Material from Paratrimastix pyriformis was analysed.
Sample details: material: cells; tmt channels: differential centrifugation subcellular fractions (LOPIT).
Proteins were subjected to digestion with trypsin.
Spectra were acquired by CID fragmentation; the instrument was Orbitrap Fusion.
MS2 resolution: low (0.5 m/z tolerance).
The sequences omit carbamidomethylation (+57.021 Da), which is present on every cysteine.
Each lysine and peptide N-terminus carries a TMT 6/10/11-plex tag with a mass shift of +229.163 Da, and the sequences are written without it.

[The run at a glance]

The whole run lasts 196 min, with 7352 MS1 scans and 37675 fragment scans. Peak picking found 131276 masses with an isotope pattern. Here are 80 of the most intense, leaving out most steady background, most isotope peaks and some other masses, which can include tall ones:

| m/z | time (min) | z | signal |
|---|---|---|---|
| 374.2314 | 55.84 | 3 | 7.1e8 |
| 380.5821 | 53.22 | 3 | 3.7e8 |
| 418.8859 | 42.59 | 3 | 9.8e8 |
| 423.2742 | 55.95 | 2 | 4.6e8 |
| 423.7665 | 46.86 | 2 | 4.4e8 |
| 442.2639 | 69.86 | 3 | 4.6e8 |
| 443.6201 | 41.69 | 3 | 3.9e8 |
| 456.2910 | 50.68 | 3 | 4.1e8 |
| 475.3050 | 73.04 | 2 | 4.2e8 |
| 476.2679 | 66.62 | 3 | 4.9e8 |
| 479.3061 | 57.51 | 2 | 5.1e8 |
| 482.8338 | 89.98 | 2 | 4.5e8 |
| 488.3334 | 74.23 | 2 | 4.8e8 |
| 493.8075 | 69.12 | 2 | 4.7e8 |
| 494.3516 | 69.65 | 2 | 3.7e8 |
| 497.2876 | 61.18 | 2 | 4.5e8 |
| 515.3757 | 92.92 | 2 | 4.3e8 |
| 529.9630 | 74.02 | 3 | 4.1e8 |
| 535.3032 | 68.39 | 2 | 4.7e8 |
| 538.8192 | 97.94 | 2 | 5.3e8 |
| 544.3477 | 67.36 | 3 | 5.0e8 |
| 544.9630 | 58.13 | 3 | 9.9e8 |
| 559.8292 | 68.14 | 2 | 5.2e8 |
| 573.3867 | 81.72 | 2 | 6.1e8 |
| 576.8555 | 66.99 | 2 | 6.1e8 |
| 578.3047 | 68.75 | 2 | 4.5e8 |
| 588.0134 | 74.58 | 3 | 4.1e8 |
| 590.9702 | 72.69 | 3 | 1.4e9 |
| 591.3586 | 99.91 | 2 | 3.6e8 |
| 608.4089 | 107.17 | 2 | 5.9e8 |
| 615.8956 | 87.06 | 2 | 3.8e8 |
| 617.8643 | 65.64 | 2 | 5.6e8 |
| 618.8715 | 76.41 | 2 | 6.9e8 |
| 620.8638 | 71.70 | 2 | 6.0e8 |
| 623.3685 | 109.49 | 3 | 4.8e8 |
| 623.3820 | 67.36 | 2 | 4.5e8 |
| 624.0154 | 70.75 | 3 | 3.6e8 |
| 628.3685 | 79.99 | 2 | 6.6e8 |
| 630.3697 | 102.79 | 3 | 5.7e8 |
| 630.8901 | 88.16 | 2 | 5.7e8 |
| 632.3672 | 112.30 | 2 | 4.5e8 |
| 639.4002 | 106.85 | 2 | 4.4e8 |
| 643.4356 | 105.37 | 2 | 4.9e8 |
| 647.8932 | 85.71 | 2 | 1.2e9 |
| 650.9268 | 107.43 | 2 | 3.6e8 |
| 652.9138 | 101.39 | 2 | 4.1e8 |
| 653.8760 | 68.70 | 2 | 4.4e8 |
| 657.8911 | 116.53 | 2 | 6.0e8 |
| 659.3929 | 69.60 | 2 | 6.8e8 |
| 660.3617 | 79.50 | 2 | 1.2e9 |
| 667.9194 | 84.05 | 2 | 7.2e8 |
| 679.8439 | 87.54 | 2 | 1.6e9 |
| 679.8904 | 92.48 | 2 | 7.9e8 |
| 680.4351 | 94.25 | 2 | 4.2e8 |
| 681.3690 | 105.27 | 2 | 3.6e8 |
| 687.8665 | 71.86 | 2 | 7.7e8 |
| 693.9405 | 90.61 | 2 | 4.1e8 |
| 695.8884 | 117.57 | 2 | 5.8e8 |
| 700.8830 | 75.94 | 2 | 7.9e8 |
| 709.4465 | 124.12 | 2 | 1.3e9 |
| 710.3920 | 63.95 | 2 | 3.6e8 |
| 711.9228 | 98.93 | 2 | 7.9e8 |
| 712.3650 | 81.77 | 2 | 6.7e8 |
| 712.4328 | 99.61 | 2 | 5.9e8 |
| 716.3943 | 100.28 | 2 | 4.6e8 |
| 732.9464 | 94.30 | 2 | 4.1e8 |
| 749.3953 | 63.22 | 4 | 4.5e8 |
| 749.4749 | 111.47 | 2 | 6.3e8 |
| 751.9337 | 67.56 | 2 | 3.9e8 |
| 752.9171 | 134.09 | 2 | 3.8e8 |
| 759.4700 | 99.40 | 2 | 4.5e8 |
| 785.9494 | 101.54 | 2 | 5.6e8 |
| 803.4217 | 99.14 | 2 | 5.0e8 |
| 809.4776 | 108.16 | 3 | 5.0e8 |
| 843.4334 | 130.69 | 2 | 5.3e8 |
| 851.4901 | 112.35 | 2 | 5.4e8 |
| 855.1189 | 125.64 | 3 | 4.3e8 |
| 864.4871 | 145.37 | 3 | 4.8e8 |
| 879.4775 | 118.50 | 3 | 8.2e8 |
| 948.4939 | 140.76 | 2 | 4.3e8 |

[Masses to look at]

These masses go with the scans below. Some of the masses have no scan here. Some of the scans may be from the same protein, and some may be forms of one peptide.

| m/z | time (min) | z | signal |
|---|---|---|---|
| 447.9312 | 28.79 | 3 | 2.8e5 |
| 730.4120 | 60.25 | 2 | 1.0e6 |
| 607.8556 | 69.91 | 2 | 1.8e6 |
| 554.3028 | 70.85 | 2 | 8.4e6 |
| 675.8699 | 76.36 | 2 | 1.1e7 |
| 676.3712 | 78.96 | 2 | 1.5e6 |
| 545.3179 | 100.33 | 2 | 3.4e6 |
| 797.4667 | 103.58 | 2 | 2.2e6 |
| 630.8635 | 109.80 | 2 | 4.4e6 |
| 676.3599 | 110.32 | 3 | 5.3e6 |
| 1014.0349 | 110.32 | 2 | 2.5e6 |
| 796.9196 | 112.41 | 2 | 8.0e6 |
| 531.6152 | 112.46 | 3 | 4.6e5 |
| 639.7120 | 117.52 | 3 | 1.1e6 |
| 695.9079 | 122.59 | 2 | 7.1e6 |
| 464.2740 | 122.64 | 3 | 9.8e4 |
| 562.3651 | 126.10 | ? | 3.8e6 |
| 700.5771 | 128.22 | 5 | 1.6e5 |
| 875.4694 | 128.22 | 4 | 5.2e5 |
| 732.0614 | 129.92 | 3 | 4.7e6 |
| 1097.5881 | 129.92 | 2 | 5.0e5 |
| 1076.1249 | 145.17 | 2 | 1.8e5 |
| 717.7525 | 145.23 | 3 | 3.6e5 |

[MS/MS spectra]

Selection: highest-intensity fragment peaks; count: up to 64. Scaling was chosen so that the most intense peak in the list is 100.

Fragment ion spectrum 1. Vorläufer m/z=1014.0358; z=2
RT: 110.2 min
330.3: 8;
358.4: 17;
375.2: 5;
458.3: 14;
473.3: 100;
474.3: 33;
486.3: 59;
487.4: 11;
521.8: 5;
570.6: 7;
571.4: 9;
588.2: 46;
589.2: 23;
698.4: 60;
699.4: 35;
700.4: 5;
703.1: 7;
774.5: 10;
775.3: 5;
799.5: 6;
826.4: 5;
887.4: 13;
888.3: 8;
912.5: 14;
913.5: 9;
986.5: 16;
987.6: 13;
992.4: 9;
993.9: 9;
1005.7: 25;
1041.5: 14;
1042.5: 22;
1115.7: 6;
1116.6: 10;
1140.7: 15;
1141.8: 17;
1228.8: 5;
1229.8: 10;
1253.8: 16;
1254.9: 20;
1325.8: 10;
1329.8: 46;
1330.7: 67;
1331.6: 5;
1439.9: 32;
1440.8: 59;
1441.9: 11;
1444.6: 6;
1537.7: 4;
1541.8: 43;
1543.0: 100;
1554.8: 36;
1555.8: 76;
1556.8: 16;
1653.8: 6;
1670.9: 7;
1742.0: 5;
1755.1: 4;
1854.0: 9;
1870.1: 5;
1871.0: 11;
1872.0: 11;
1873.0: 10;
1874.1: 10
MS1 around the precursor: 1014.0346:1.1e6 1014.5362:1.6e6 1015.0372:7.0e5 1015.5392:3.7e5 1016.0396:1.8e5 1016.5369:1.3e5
Suggested sequence: GAQPDTLEVLADDGAAVR [almost certain]
Fragment ions:
y5	473.3
y6	588.2
y8	774.5
y9	887.4
y10	986.5
y11	1115.7
y12	1228.8
y13	1329.8
y14	1444.6
y15	1541.8
b2	358.4
b3	486.3
b5	698.4
b6	799.5
b7	912.5
b8	1041.5
b9	1140.7
b10	1253.8
b12	1439.9
b13	1554.8
y6-NH3	571.4
y16-H2O^2	826.4
b13-NH3	1537.7
a2	330.3
a3	458.3
y5 13C	474.3
b3 13C	487.4
y6 13C	589.2
b5 13C	699.4
y8 13C	775.3
y9 13C	888.3
b7 13C	913.5

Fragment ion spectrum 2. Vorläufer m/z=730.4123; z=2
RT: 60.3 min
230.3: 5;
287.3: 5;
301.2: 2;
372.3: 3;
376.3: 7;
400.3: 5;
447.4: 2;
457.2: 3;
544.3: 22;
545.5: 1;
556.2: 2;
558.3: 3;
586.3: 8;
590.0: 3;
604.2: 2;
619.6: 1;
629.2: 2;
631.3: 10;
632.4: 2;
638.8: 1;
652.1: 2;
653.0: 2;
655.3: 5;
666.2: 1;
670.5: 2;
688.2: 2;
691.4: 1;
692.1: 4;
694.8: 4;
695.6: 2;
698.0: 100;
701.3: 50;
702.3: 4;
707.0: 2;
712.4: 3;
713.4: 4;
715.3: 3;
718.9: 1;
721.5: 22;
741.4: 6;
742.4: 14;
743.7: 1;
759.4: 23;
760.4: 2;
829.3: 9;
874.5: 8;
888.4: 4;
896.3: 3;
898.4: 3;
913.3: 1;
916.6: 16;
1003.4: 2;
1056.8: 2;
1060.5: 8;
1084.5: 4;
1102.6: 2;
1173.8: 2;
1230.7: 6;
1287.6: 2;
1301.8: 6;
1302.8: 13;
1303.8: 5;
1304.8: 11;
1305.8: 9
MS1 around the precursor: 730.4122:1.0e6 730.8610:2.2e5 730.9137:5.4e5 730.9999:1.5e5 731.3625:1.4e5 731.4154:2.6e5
Suggested sequence: GLGEDQSPAK [almost certain]
Fragment ions:
y1	376.3
y3	544.3
y4	631.3
y5	759.4
y6	874.5
y8	1060.5
b1	287.3
b2	400.3
b3	457.2
b4	586.3
b5	701.3
b6	829.3
b7	916.6
b9	1084.5
y5-H2O	741.4
y5-NH3	742.4
b7-H2O	898.4
a2	372.3
a4	558.3
a7	888.4
precursor-H2O^2	721.5
y3 13C	545.5
y4 13C	632.4
b5 13C	702.3
y5 13C	760.4

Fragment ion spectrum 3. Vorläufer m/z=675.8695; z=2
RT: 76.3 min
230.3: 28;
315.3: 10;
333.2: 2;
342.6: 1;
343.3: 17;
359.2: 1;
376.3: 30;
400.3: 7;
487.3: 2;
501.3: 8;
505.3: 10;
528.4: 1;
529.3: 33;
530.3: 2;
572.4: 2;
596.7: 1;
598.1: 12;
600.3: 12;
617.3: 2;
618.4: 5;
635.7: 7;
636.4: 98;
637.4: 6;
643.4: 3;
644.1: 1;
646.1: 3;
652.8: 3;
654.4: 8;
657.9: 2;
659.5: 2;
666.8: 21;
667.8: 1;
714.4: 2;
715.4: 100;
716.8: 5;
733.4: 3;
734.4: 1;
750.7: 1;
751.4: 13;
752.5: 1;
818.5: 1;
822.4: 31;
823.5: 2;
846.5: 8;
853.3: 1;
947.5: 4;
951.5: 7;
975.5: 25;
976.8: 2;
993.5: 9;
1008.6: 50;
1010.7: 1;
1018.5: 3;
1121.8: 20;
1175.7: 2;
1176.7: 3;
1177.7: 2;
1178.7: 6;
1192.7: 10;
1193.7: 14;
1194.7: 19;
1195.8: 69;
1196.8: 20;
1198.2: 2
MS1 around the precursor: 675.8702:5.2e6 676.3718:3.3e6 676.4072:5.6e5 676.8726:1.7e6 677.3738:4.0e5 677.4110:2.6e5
Suggested sequence: LGEADMEK [almost certain]
Fragment ions:
y1	376.3
y2	505.3
y3	636.4
y4	751.4
y5	822.4
y6	951.5
y7	1008.6
b1	343.3
b2	400.3
b3	529.3
b4	600.3
b5	715.4
b6	846.5
b7	975.5
y3-H2O	618.4
y4-H2O	733.4
a1	315.3
a3	501.3
a4	572.4
a7	947.5
precursor-H2O^2	666.8
b3 13C	530.3
y3 13C	637.4
y4 13C	752.5
y5 13C	823.5

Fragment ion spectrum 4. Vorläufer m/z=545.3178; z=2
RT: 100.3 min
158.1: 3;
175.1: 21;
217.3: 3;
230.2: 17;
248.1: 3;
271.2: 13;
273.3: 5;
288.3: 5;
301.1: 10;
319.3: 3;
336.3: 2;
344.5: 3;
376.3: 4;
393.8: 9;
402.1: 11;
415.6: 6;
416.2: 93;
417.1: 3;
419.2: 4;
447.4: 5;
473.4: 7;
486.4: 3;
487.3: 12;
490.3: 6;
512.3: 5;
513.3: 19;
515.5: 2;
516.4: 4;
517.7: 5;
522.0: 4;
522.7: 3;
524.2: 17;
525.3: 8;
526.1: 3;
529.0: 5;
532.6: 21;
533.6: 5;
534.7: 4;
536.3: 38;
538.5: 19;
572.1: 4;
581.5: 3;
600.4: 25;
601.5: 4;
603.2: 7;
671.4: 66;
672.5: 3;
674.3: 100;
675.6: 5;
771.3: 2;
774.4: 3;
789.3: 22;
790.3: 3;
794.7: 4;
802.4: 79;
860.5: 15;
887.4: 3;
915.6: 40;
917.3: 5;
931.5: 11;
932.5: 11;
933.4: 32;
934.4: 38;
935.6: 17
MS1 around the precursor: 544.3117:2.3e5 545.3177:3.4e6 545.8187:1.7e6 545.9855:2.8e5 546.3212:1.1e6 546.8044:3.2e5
Suggested sequence: ADALAMLR [almost certain]
Fragment ions:
y1	175.1
y2	288.3
y3	419.2
y4	490.3
y6	674.3
y7	789.3
b1	301.1
b2	416.2
b3	487.3
b4	600.4
b5	671.4
b6	802.4
b7	915.6
y1-NH3	158.1
y2-NH3	271.2
y3-NH3	402.1
y7-H2O	771.3
a1	273.3
precursor-H2O^2	536.3
b2 13C	417.1
b4 13C	601.5
b5 13C	672.5
y7 13C	790.3

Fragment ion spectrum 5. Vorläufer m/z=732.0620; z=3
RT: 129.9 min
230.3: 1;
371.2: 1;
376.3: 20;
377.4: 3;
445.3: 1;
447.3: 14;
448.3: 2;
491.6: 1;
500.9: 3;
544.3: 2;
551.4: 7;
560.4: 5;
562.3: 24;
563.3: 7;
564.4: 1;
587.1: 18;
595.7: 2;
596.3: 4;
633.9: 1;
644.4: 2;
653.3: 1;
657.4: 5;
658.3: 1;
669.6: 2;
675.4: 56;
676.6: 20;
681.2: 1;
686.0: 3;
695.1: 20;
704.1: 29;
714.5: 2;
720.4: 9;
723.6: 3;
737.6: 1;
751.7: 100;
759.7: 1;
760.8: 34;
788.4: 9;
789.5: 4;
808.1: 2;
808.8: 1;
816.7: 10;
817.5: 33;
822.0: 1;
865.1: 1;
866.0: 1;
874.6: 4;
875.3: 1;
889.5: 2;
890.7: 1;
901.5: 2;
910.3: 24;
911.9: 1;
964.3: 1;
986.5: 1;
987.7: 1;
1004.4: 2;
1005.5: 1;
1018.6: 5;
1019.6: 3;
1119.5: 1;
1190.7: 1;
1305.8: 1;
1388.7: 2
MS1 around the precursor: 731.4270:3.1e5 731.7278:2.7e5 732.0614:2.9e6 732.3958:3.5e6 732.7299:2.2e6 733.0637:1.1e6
Suggested sequence: MEANITETADTIIDAK [almost certain]
Fragment ions:
y1	376.3
y2	447.3
y3	562.3
y13^2	817.5
b7	1018.6
b8^2	560.4
b9^2	595.7
b14^2	874.6
b15^2	910.3
b8-H2O^2	551.4
b9-H2O^2	587.1
y4 or b4	675.4
b11-H2O^2 or y11-H2O^2	695.1
y11^2 or b11^2	704.1
b12-H2O^2 or y12-H2O^2	751.7
y12^2 or b12^2	760.8
y5 or b5	788.4
y1 13C	377.4
y2 13C	448.3
y3 13C	563.3
b7 13C	1019.6

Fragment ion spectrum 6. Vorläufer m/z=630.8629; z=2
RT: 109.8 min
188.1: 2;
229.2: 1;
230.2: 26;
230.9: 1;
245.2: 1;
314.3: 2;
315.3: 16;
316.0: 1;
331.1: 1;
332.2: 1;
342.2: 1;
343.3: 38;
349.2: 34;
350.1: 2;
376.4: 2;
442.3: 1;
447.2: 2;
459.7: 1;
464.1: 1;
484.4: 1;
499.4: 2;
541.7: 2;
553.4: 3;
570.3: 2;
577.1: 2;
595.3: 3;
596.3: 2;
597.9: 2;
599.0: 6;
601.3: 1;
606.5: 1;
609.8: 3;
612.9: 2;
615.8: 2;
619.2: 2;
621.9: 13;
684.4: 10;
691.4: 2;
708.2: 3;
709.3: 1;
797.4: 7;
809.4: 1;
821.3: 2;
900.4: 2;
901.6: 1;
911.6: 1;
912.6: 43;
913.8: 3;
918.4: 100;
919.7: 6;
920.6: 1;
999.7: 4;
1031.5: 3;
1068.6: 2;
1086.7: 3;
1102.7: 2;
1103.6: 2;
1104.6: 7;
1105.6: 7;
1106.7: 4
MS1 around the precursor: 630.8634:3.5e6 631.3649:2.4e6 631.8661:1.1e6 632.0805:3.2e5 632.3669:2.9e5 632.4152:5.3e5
Suggested sequence: LPLMIDSSR [almost certain]
Fragment ions:
y3	349.2
y6	708.2
y8	918.4
b1	343.3
b3	553.4
b4	684.4
b5	797.4
b6	912.6
b7	999.7
b8	1086.7
y4-NH3	447.2
a1	315.3
precursor-H2O^2	621.9
y3 13C	350.1
y6 13C	709.3

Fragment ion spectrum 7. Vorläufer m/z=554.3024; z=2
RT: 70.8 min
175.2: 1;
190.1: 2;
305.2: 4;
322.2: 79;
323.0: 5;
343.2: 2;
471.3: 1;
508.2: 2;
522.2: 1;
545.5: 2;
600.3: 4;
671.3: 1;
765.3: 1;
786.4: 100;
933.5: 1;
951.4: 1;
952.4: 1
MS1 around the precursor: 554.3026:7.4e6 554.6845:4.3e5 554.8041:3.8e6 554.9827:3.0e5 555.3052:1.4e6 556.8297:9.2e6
Suggested sequence: LQEADFR [almost certain]
Fragment ions:
y1	175.2
y2	322.2
y4	508.2
b1	343.2
b2	471.3
b3	600.3
b5	786.4
b6	933.5
y2-NH3	305.2
precursor-H2O^2	545.5

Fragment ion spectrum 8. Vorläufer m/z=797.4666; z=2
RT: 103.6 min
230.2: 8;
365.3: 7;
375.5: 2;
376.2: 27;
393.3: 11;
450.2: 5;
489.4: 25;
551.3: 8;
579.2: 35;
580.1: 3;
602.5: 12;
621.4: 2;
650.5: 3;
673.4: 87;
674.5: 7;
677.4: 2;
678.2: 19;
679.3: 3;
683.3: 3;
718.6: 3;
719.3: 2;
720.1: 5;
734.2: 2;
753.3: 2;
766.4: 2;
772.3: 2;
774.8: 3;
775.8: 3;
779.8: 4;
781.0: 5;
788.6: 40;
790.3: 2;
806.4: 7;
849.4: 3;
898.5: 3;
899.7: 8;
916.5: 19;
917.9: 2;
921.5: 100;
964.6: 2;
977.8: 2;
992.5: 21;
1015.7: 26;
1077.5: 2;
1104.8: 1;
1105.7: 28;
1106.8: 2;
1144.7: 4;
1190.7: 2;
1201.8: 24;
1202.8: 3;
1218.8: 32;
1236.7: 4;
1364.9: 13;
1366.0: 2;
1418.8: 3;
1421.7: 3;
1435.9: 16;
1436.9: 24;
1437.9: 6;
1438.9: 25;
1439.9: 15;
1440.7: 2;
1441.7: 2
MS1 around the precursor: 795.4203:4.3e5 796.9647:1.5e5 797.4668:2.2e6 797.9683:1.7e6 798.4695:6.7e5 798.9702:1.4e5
Suggested sequence: none found

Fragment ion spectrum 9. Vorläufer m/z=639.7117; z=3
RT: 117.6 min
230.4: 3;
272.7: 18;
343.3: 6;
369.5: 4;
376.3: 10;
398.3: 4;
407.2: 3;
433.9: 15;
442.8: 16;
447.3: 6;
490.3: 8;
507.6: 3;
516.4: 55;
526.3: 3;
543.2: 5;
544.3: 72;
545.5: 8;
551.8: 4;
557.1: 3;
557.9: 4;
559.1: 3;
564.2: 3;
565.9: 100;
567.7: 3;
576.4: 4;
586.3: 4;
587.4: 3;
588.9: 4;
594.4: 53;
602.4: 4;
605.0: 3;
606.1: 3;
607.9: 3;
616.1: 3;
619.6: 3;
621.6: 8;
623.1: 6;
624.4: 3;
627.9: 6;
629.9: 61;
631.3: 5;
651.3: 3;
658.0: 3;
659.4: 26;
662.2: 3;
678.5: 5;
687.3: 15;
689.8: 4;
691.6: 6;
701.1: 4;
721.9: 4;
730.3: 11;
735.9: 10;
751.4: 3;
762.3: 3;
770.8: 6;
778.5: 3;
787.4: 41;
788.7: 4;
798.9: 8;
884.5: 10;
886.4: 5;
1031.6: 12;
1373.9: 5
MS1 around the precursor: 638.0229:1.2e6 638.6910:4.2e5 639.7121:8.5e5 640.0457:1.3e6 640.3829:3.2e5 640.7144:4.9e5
Suggested sequence: VAALQTAFVGADPAK [almost certain]
Fragment ions:
y1	376.3
y2	447.3
y3	544.3
y3^2	272.7
y4	659.4
y5	730.3
y6	787.4
y7	886.4
b7	884.5
b7^2	442.8
b8	1031.6
b8^2	516.4
b9^2	565.9
b10^2	594.4
b11^2	629.9
b12^2	687.3
b13^2	735.9
b7-H2O^2	433.9
b12-H2O^2	678.5
y3 13C	545.5

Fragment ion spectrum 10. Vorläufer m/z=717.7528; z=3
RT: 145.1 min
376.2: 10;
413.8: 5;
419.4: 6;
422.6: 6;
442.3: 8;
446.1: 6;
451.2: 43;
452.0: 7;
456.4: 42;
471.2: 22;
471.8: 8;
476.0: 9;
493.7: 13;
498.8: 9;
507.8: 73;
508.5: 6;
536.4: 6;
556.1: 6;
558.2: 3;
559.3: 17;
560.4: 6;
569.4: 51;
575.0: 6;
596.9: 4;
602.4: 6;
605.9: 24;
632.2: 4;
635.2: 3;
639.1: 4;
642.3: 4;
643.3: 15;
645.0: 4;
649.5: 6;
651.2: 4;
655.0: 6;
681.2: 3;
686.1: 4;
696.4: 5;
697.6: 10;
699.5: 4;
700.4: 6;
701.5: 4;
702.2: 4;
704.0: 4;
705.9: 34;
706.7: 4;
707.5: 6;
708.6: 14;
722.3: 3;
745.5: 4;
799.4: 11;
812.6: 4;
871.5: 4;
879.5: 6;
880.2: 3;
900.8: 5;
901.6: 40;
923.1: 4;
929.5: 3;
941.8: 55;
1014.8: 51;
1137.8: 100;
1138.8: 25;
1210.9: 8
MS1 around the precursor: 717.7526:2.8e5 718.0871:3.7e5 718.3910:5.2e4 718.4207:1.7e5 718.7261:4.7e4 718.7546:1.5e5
Suggested sequence: LIPSGM[Oxidation]GLPVPVIETINR [highly likely]
Fragment ions:
y6	745.5
y8	941.8
y10	1137.8
y10^2	569.4
b2	456.4
b5	697.6
b7	901.6
b8	1014.8
b10	1210.9
b10^2	605.9
b12^2	704.0
y10 13C	1138.8

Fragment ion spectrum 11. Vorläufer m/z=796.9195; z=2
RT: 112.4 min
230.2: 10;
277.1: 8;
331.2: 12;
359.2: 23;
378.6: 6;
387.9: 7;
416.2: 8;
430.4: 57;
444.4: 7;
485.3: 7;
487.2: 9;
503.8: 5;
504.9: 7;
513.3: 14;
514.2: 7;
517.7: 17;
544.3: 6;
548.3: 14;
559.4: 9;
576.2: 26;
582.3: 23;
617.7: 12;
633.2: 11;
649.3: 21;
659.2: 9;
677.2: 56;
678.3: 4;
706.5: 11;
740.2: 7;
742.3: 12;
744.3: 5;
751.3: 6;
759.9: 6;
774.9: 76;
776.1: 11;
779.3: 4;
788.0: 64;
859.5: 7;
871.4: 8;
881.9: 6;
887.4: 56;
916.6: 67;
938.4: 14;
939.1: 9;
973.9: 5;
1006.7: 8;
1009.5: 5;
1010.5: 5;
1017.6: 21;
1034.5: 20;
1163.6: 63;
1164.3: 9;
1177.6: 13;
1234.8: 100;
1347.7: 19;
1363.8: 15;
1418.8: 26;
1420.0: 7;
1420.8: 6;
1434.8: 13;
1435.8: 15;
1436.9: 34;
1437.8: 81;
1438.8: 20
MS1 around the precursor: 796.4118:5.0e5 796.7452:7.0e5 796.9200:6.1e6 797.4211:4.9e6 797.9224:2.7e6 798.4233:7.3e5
Suggested sequence: EGCTPLFEALAR [almost certain]
Fragment ions:
y4	430.4
y5	559.4
y6	706.5
y8	916.6
y9	1017.6
y10	1177.6
b2	416.2
b3	576.2
b4	677.2
b6	887.4
b7	1034.5
b8	1163.6
b10	1347.7
b11	1418.8
b4-H2O	659.2
a1	331.2
a3	548.3
a4	649.3
a6	859.5
b1 or y3	359.2
y11 or b9	1234.8
precursor-H2O^2	788.0
b4 13C	678.3
b11 13C	1420.0

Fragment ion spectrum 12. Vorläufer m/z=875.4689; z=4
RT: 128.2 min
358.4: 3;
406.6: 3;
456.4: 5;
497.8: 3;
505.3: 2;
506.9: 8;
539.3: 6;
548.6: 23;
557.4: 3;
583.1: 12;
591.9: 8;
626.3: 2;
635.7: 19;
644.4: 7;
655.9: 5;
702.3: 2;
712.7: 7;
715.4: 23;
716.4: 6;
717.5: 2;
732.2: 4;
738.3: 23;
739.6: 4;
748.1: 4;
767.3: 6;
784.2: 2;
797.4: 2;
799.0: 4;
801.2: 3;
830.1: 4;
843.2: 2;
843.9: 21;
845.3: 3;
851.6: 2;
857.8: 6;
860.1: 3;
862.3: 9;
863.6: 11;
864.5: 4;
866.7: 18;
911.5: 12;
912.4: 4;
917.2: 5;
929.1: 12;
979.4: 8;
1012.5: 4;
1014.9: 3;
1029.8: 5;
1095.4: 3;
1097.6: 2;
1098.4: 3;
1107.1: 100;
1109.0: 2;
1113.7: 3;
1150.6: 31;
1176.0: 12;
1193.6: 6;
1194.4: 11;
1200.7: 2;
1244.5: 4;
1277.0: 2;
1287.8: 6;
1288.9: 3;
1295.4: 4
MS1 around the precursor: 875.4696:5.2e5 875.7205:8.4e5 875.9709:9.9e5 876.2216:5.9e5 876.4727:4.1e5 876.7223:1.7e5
Suggested sequence: AQTNAPVTTSSPSATEMTALATQIAALHEK [almost certain]
Fragment ions:
y2	505.3
y16^2	979.4
y19^2	1107.1
y20^2	1150.6
y21^2	1193.6
y23^3	863.6
b4	644.4
b5	715.4
b7	911.5
b8	1012.5
b8^2	506.9
b9	1113.7
b10	1200.7
b11	1287.8
b4-H2O	626.3
b5 13C	716.4
b7 13C	912.4
b11 13C	1288.9

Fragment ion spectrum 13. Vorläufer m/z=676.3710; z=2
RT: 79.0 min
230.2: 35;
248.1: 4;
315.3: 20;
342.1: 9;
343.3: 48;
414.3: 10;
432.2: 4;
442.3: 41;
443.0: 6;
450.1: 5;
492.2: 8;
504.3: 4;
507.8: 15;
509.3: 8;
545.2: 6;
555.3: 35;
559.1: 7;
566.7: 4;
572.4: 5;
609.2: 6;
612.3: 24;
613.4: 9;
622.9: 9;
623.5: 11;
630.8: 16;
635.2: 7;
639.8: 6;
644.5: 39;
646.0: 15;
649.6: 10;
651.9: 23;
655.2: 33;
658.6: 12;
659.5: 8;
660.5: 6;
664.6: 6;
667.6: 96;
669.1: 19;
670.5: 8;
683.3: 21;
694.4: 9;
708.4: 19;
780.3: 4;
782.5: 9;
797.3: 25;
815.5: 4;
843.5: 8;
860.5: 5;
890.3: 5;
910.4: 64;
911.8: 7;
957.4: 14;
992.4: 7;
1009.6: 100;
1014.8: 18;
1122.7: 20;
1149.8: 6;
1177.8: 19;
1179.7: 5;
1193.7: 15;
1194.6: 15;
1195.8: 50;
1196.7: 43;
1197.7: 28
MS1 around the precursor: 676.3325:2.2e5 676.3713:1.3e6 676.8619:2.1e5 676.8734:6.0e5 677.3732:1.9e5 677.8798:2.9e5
Suggested sequence: LVLQCNGYR [almost certain]
Fragment ions:
y4	509.3
y5	669.1
y6	797.3
y7	910.4
y8	1009.6
b1	343.3
b2	442.3
b3	555.3
b4	683.3
b5	843.5
b6	957.4
b7	1014.8
b8	1177.8
y4-NH3	492.2
y6-NH3	780.3
y8-NH3	992.4
a1	315.3
a2	414.3
a5	815.5
precursor-H2O^2	667.6

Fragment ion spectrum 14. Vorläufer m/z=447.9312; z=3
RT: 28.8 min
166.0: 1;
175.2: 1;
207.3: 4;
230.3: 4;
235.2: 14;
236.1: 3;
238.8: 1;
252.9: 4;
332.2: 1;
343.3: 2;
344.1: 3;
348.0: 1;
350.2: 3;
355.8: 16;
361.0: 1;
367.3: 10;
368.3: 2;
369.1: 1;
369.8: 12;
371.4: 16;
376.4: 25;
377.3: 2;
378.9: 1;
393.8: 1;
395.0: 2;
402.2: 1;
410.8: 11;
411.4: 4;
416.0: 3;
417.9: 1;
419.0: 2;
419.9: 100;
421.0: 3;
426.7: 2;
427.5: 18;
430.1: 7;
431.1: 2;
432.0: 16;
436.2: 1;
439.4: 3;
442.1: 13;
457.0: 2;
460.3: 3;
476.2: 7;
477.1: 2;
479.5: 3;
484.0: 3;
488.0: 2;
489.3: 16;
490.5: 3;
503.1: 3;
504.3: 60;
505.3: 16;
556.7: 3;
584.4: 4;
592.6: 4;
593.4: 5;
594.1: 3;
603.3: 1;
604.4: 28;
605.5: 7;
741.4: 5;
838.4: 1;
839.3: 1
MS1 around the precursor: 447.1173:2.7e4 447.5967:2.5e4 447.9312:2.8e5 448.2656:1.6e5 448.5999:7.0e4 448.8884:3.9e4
Suggested sequence: HHPHDLK [almost certain]
Fragment ions:
y1	376.4
y2	489.3
y3	604.4
y4	741.4
y4^2	371.4
y5^2	419.9
b1	367.3
b2	504.3
b4^2	369.8
b5^2	427.5
b6^2	484.0
y5-H2O^2	410.8
a2	476.2
precursor-H2O^3	442.1
b1 13C	368.3
y1 13C	377.3
y2 13C	490.5
b2 13C	505.3
y3 13C	605.5

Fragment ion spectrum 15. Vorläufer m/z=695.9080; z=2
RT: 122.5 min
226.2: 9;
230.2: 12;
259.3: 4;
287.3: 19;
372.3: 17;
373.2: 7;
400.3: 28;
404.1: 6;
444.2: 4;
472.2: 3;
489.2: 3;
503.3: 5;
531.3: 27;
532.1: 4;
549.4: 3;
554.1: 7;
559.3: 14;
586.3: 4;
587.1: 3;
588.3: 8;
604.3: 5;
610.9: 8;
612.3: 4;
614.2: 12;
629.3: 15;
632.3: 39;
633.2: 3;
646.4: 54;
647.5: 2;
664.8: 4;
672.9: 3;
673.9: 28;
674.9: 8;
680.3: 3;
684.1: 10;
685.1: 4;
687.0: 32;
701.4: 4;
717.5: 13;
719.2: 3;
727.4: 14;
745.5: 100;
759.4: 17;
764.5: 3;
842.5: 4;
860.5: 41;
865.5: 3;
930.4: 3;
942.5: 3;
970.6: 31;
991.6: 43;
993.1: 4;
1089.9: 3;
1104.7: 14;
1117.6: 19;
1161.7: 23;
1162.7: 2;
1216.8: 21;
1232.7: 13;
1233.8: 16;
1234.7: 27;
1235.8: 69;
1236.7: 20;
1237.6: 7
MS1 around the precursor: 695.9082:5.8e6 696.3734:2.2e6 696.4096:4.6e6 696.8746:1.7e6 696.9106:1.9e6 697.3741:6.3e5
Suggested sequence: GLMTLPQFVR [almost certain]
Fragment ions:
y4	549.4
y5	646.4
y6	759.4
y7	860.5
y8	991.6
y9	1104.7
b1	287.3
b2	400.3
b4	632.3
b5	745.5
b7	970.6
b8	1117.6
b9	1216.8
y3-NH3	404.1
y5-NH3	629.3
b5-H2O	727.4
a1	259.3
a2	372.3
a3	503.3
a4	604.3
b3 or y4-H2O	531.3
precursor-H2O^2	687.0
b4 13C	633.2
y5 13C	647.5

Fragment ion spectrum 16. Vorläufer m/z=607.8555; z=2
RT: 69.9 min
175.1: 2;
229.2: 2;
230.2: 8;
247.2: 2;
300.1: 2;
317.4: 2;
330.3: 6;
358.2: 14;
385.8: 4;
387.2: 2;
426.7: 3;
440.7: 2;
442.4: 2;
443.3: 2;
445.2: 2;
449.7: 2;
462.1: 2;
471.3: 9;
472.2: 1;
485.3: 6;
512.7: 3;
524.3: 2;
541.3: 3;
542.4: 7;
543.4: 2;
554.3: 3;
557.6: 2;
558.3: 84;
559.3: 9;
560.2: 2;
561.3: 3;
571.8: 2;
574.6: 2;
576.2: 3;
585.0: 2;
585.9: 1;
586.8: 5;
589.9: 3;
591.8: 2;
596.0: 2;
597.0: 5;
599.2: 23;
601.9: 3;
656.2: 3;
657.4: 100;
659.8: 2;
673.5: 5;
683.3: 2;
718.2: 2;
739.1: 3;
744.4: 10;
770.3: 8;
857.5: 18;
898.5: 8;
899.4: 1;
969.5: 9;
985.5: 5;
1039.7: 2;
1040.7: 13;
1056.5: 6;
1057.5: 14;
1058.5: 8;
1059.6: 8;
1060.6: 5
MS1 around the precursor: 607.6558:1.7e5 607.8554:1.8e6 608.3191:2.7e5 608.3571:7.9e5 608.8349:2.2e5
Suggested sequence: QLADLQAAR [almost certain]
Fragment ions:
y1	175.1
y5	558.3
y6	673.5
y7	744.4
y8	857.5
b1	358.2
b2	471.3
b3	542.4
b4	657.4
b5	770.3
b6	898.5
b7	969.5
b8	1040.7
y2-NH3	229.2
y5-NH3	541.3
a1	330.3
precursor-H2O^2	599.2
b2 13C	472.2
b3 13C	543.4
y5 13C	559.3
b6 13C	899.4

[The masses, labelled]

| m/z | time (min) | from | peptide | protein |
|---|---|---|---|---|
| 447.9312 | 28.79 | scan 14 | HHPHDLK | Methionine synthase (A0ABQ8UIL1) |
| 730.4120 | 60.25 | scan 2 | GLGEDQSPAK | Uncharacterized protein (A0ABQ8UJV8) |
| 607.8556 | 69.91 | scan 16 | QLADLQAAR | Uncharacterized protein (A0ABQ8UJV8) |
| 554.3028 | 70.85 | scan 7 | LQEADFR | Methionine synthase (A0ABQ8UIL1) |
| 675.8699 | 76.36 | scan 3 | LGEADMEK | dihydropyrimidinase (A0ABQ8UDF3) |
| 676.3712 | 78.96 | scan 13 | LVLQCNGYR | Methionine synthase (A0ABQ8UIL1) |
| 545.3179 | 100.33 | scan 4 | ADALAMLR | Methionine synthase (A0ABQ8UIL1) |
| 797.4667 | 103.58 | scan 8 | unlabelled | - |
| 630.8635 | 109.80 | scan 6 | LPLMIDSSR | Methionine synthase (A0ABQ8UIL1) |
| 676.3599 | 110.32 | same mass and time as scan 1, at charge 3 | GAQPDTLEVLADDGAAVR | Methionine synthase (A0ABQ8UIL1) |
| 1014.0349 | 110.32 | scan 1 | GAQPDTLEVLADDGAAVR | Methionine synthase (A0ABQ8UIL1) |
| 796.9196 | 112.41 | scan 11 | EGCTPLFEALAR | dihydropyrimidinase (A0ABQ8UDF3) |
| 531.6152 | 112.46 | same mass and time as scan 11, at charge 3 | EGCTPLFEALAR | dihydropyrimidinase (A0ABQ8UDF3) |
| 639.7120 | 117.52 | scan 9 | VAALQTAFVGADPAK | PH domain-containing protein (A0ABQ8UVQ2) |
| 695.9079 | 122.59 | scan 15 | GLMTLPQFVR | dihydropyrimidinase (A0ABQ8UDF3) |
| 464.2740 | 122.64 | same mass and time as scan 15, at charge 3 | GLMTLPQFVR | dihydropyrimidinase (A0ABQ8UDF3) |
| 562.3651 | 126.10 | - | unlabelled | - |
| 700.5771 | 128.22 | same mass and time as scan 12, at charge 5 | AQTNAPVTTSSPSATEMTALATQIAALHEK | PH domain-containing protein (A0ABQ8UVQ2) |
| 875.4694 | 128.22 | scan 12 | AQTNAPVTTSSPSATEMTALATQIAALHEK | PH domain-containing protein (A0ABQ8UVQ2) |
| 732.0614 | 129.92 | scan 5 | MEANITETADTIIDAK | dihydropyrimidinase (A0ABQ8UDF3) |
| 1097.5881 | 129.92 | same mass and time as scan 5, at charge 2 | MEANITETADTIIDAK | dihydropyrimidinase (A0ABQ8UDF3) |
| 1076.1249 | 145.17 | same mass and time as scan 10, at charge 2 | LIPSGM[Oxidation]GLPVPVIETINR | PH domain-containing protein (A0ABQ8UVQ2) |
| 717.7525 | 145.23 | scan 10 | LIPSGM[Oxidation]GLPVPVIETINR | PH domain-containing protein (A0ABQ8UVQ2) |

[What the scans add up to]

- Scans 1, 4, 6, 7, 13 and 14: 6 peptides of Methionine synthase (PAPYR_5128, A0ABQ8UIL1). These scans cover residues 37-43, 49-55, 459-467, 770-778, 1003-1010 and 1032-1049 of its 1103 residues.
- Scans 2 and 16: 2 peptides of Uncharacterized protein (PAPYR_4566, A0ABQ8UJV8). These scans cover residues 2013-2022 and 2210-2218 of its 2320 residues.
- Scans 3, 5, 11 and 15: 4 peptides of dihydropyrimidinase (PAPYR_8362, A0ABQ8UDF3). These scans cover residues 32-47, 162-169, 310-321 and 490-499 of its 593 residues.
- Scans 9, 10 and 12: 3 peptides of PH domain-containing protein (PAPYR_1382, A0ABQ8UVQ2). These scans cover residues 118-135 and 264-308 of its 556 residues.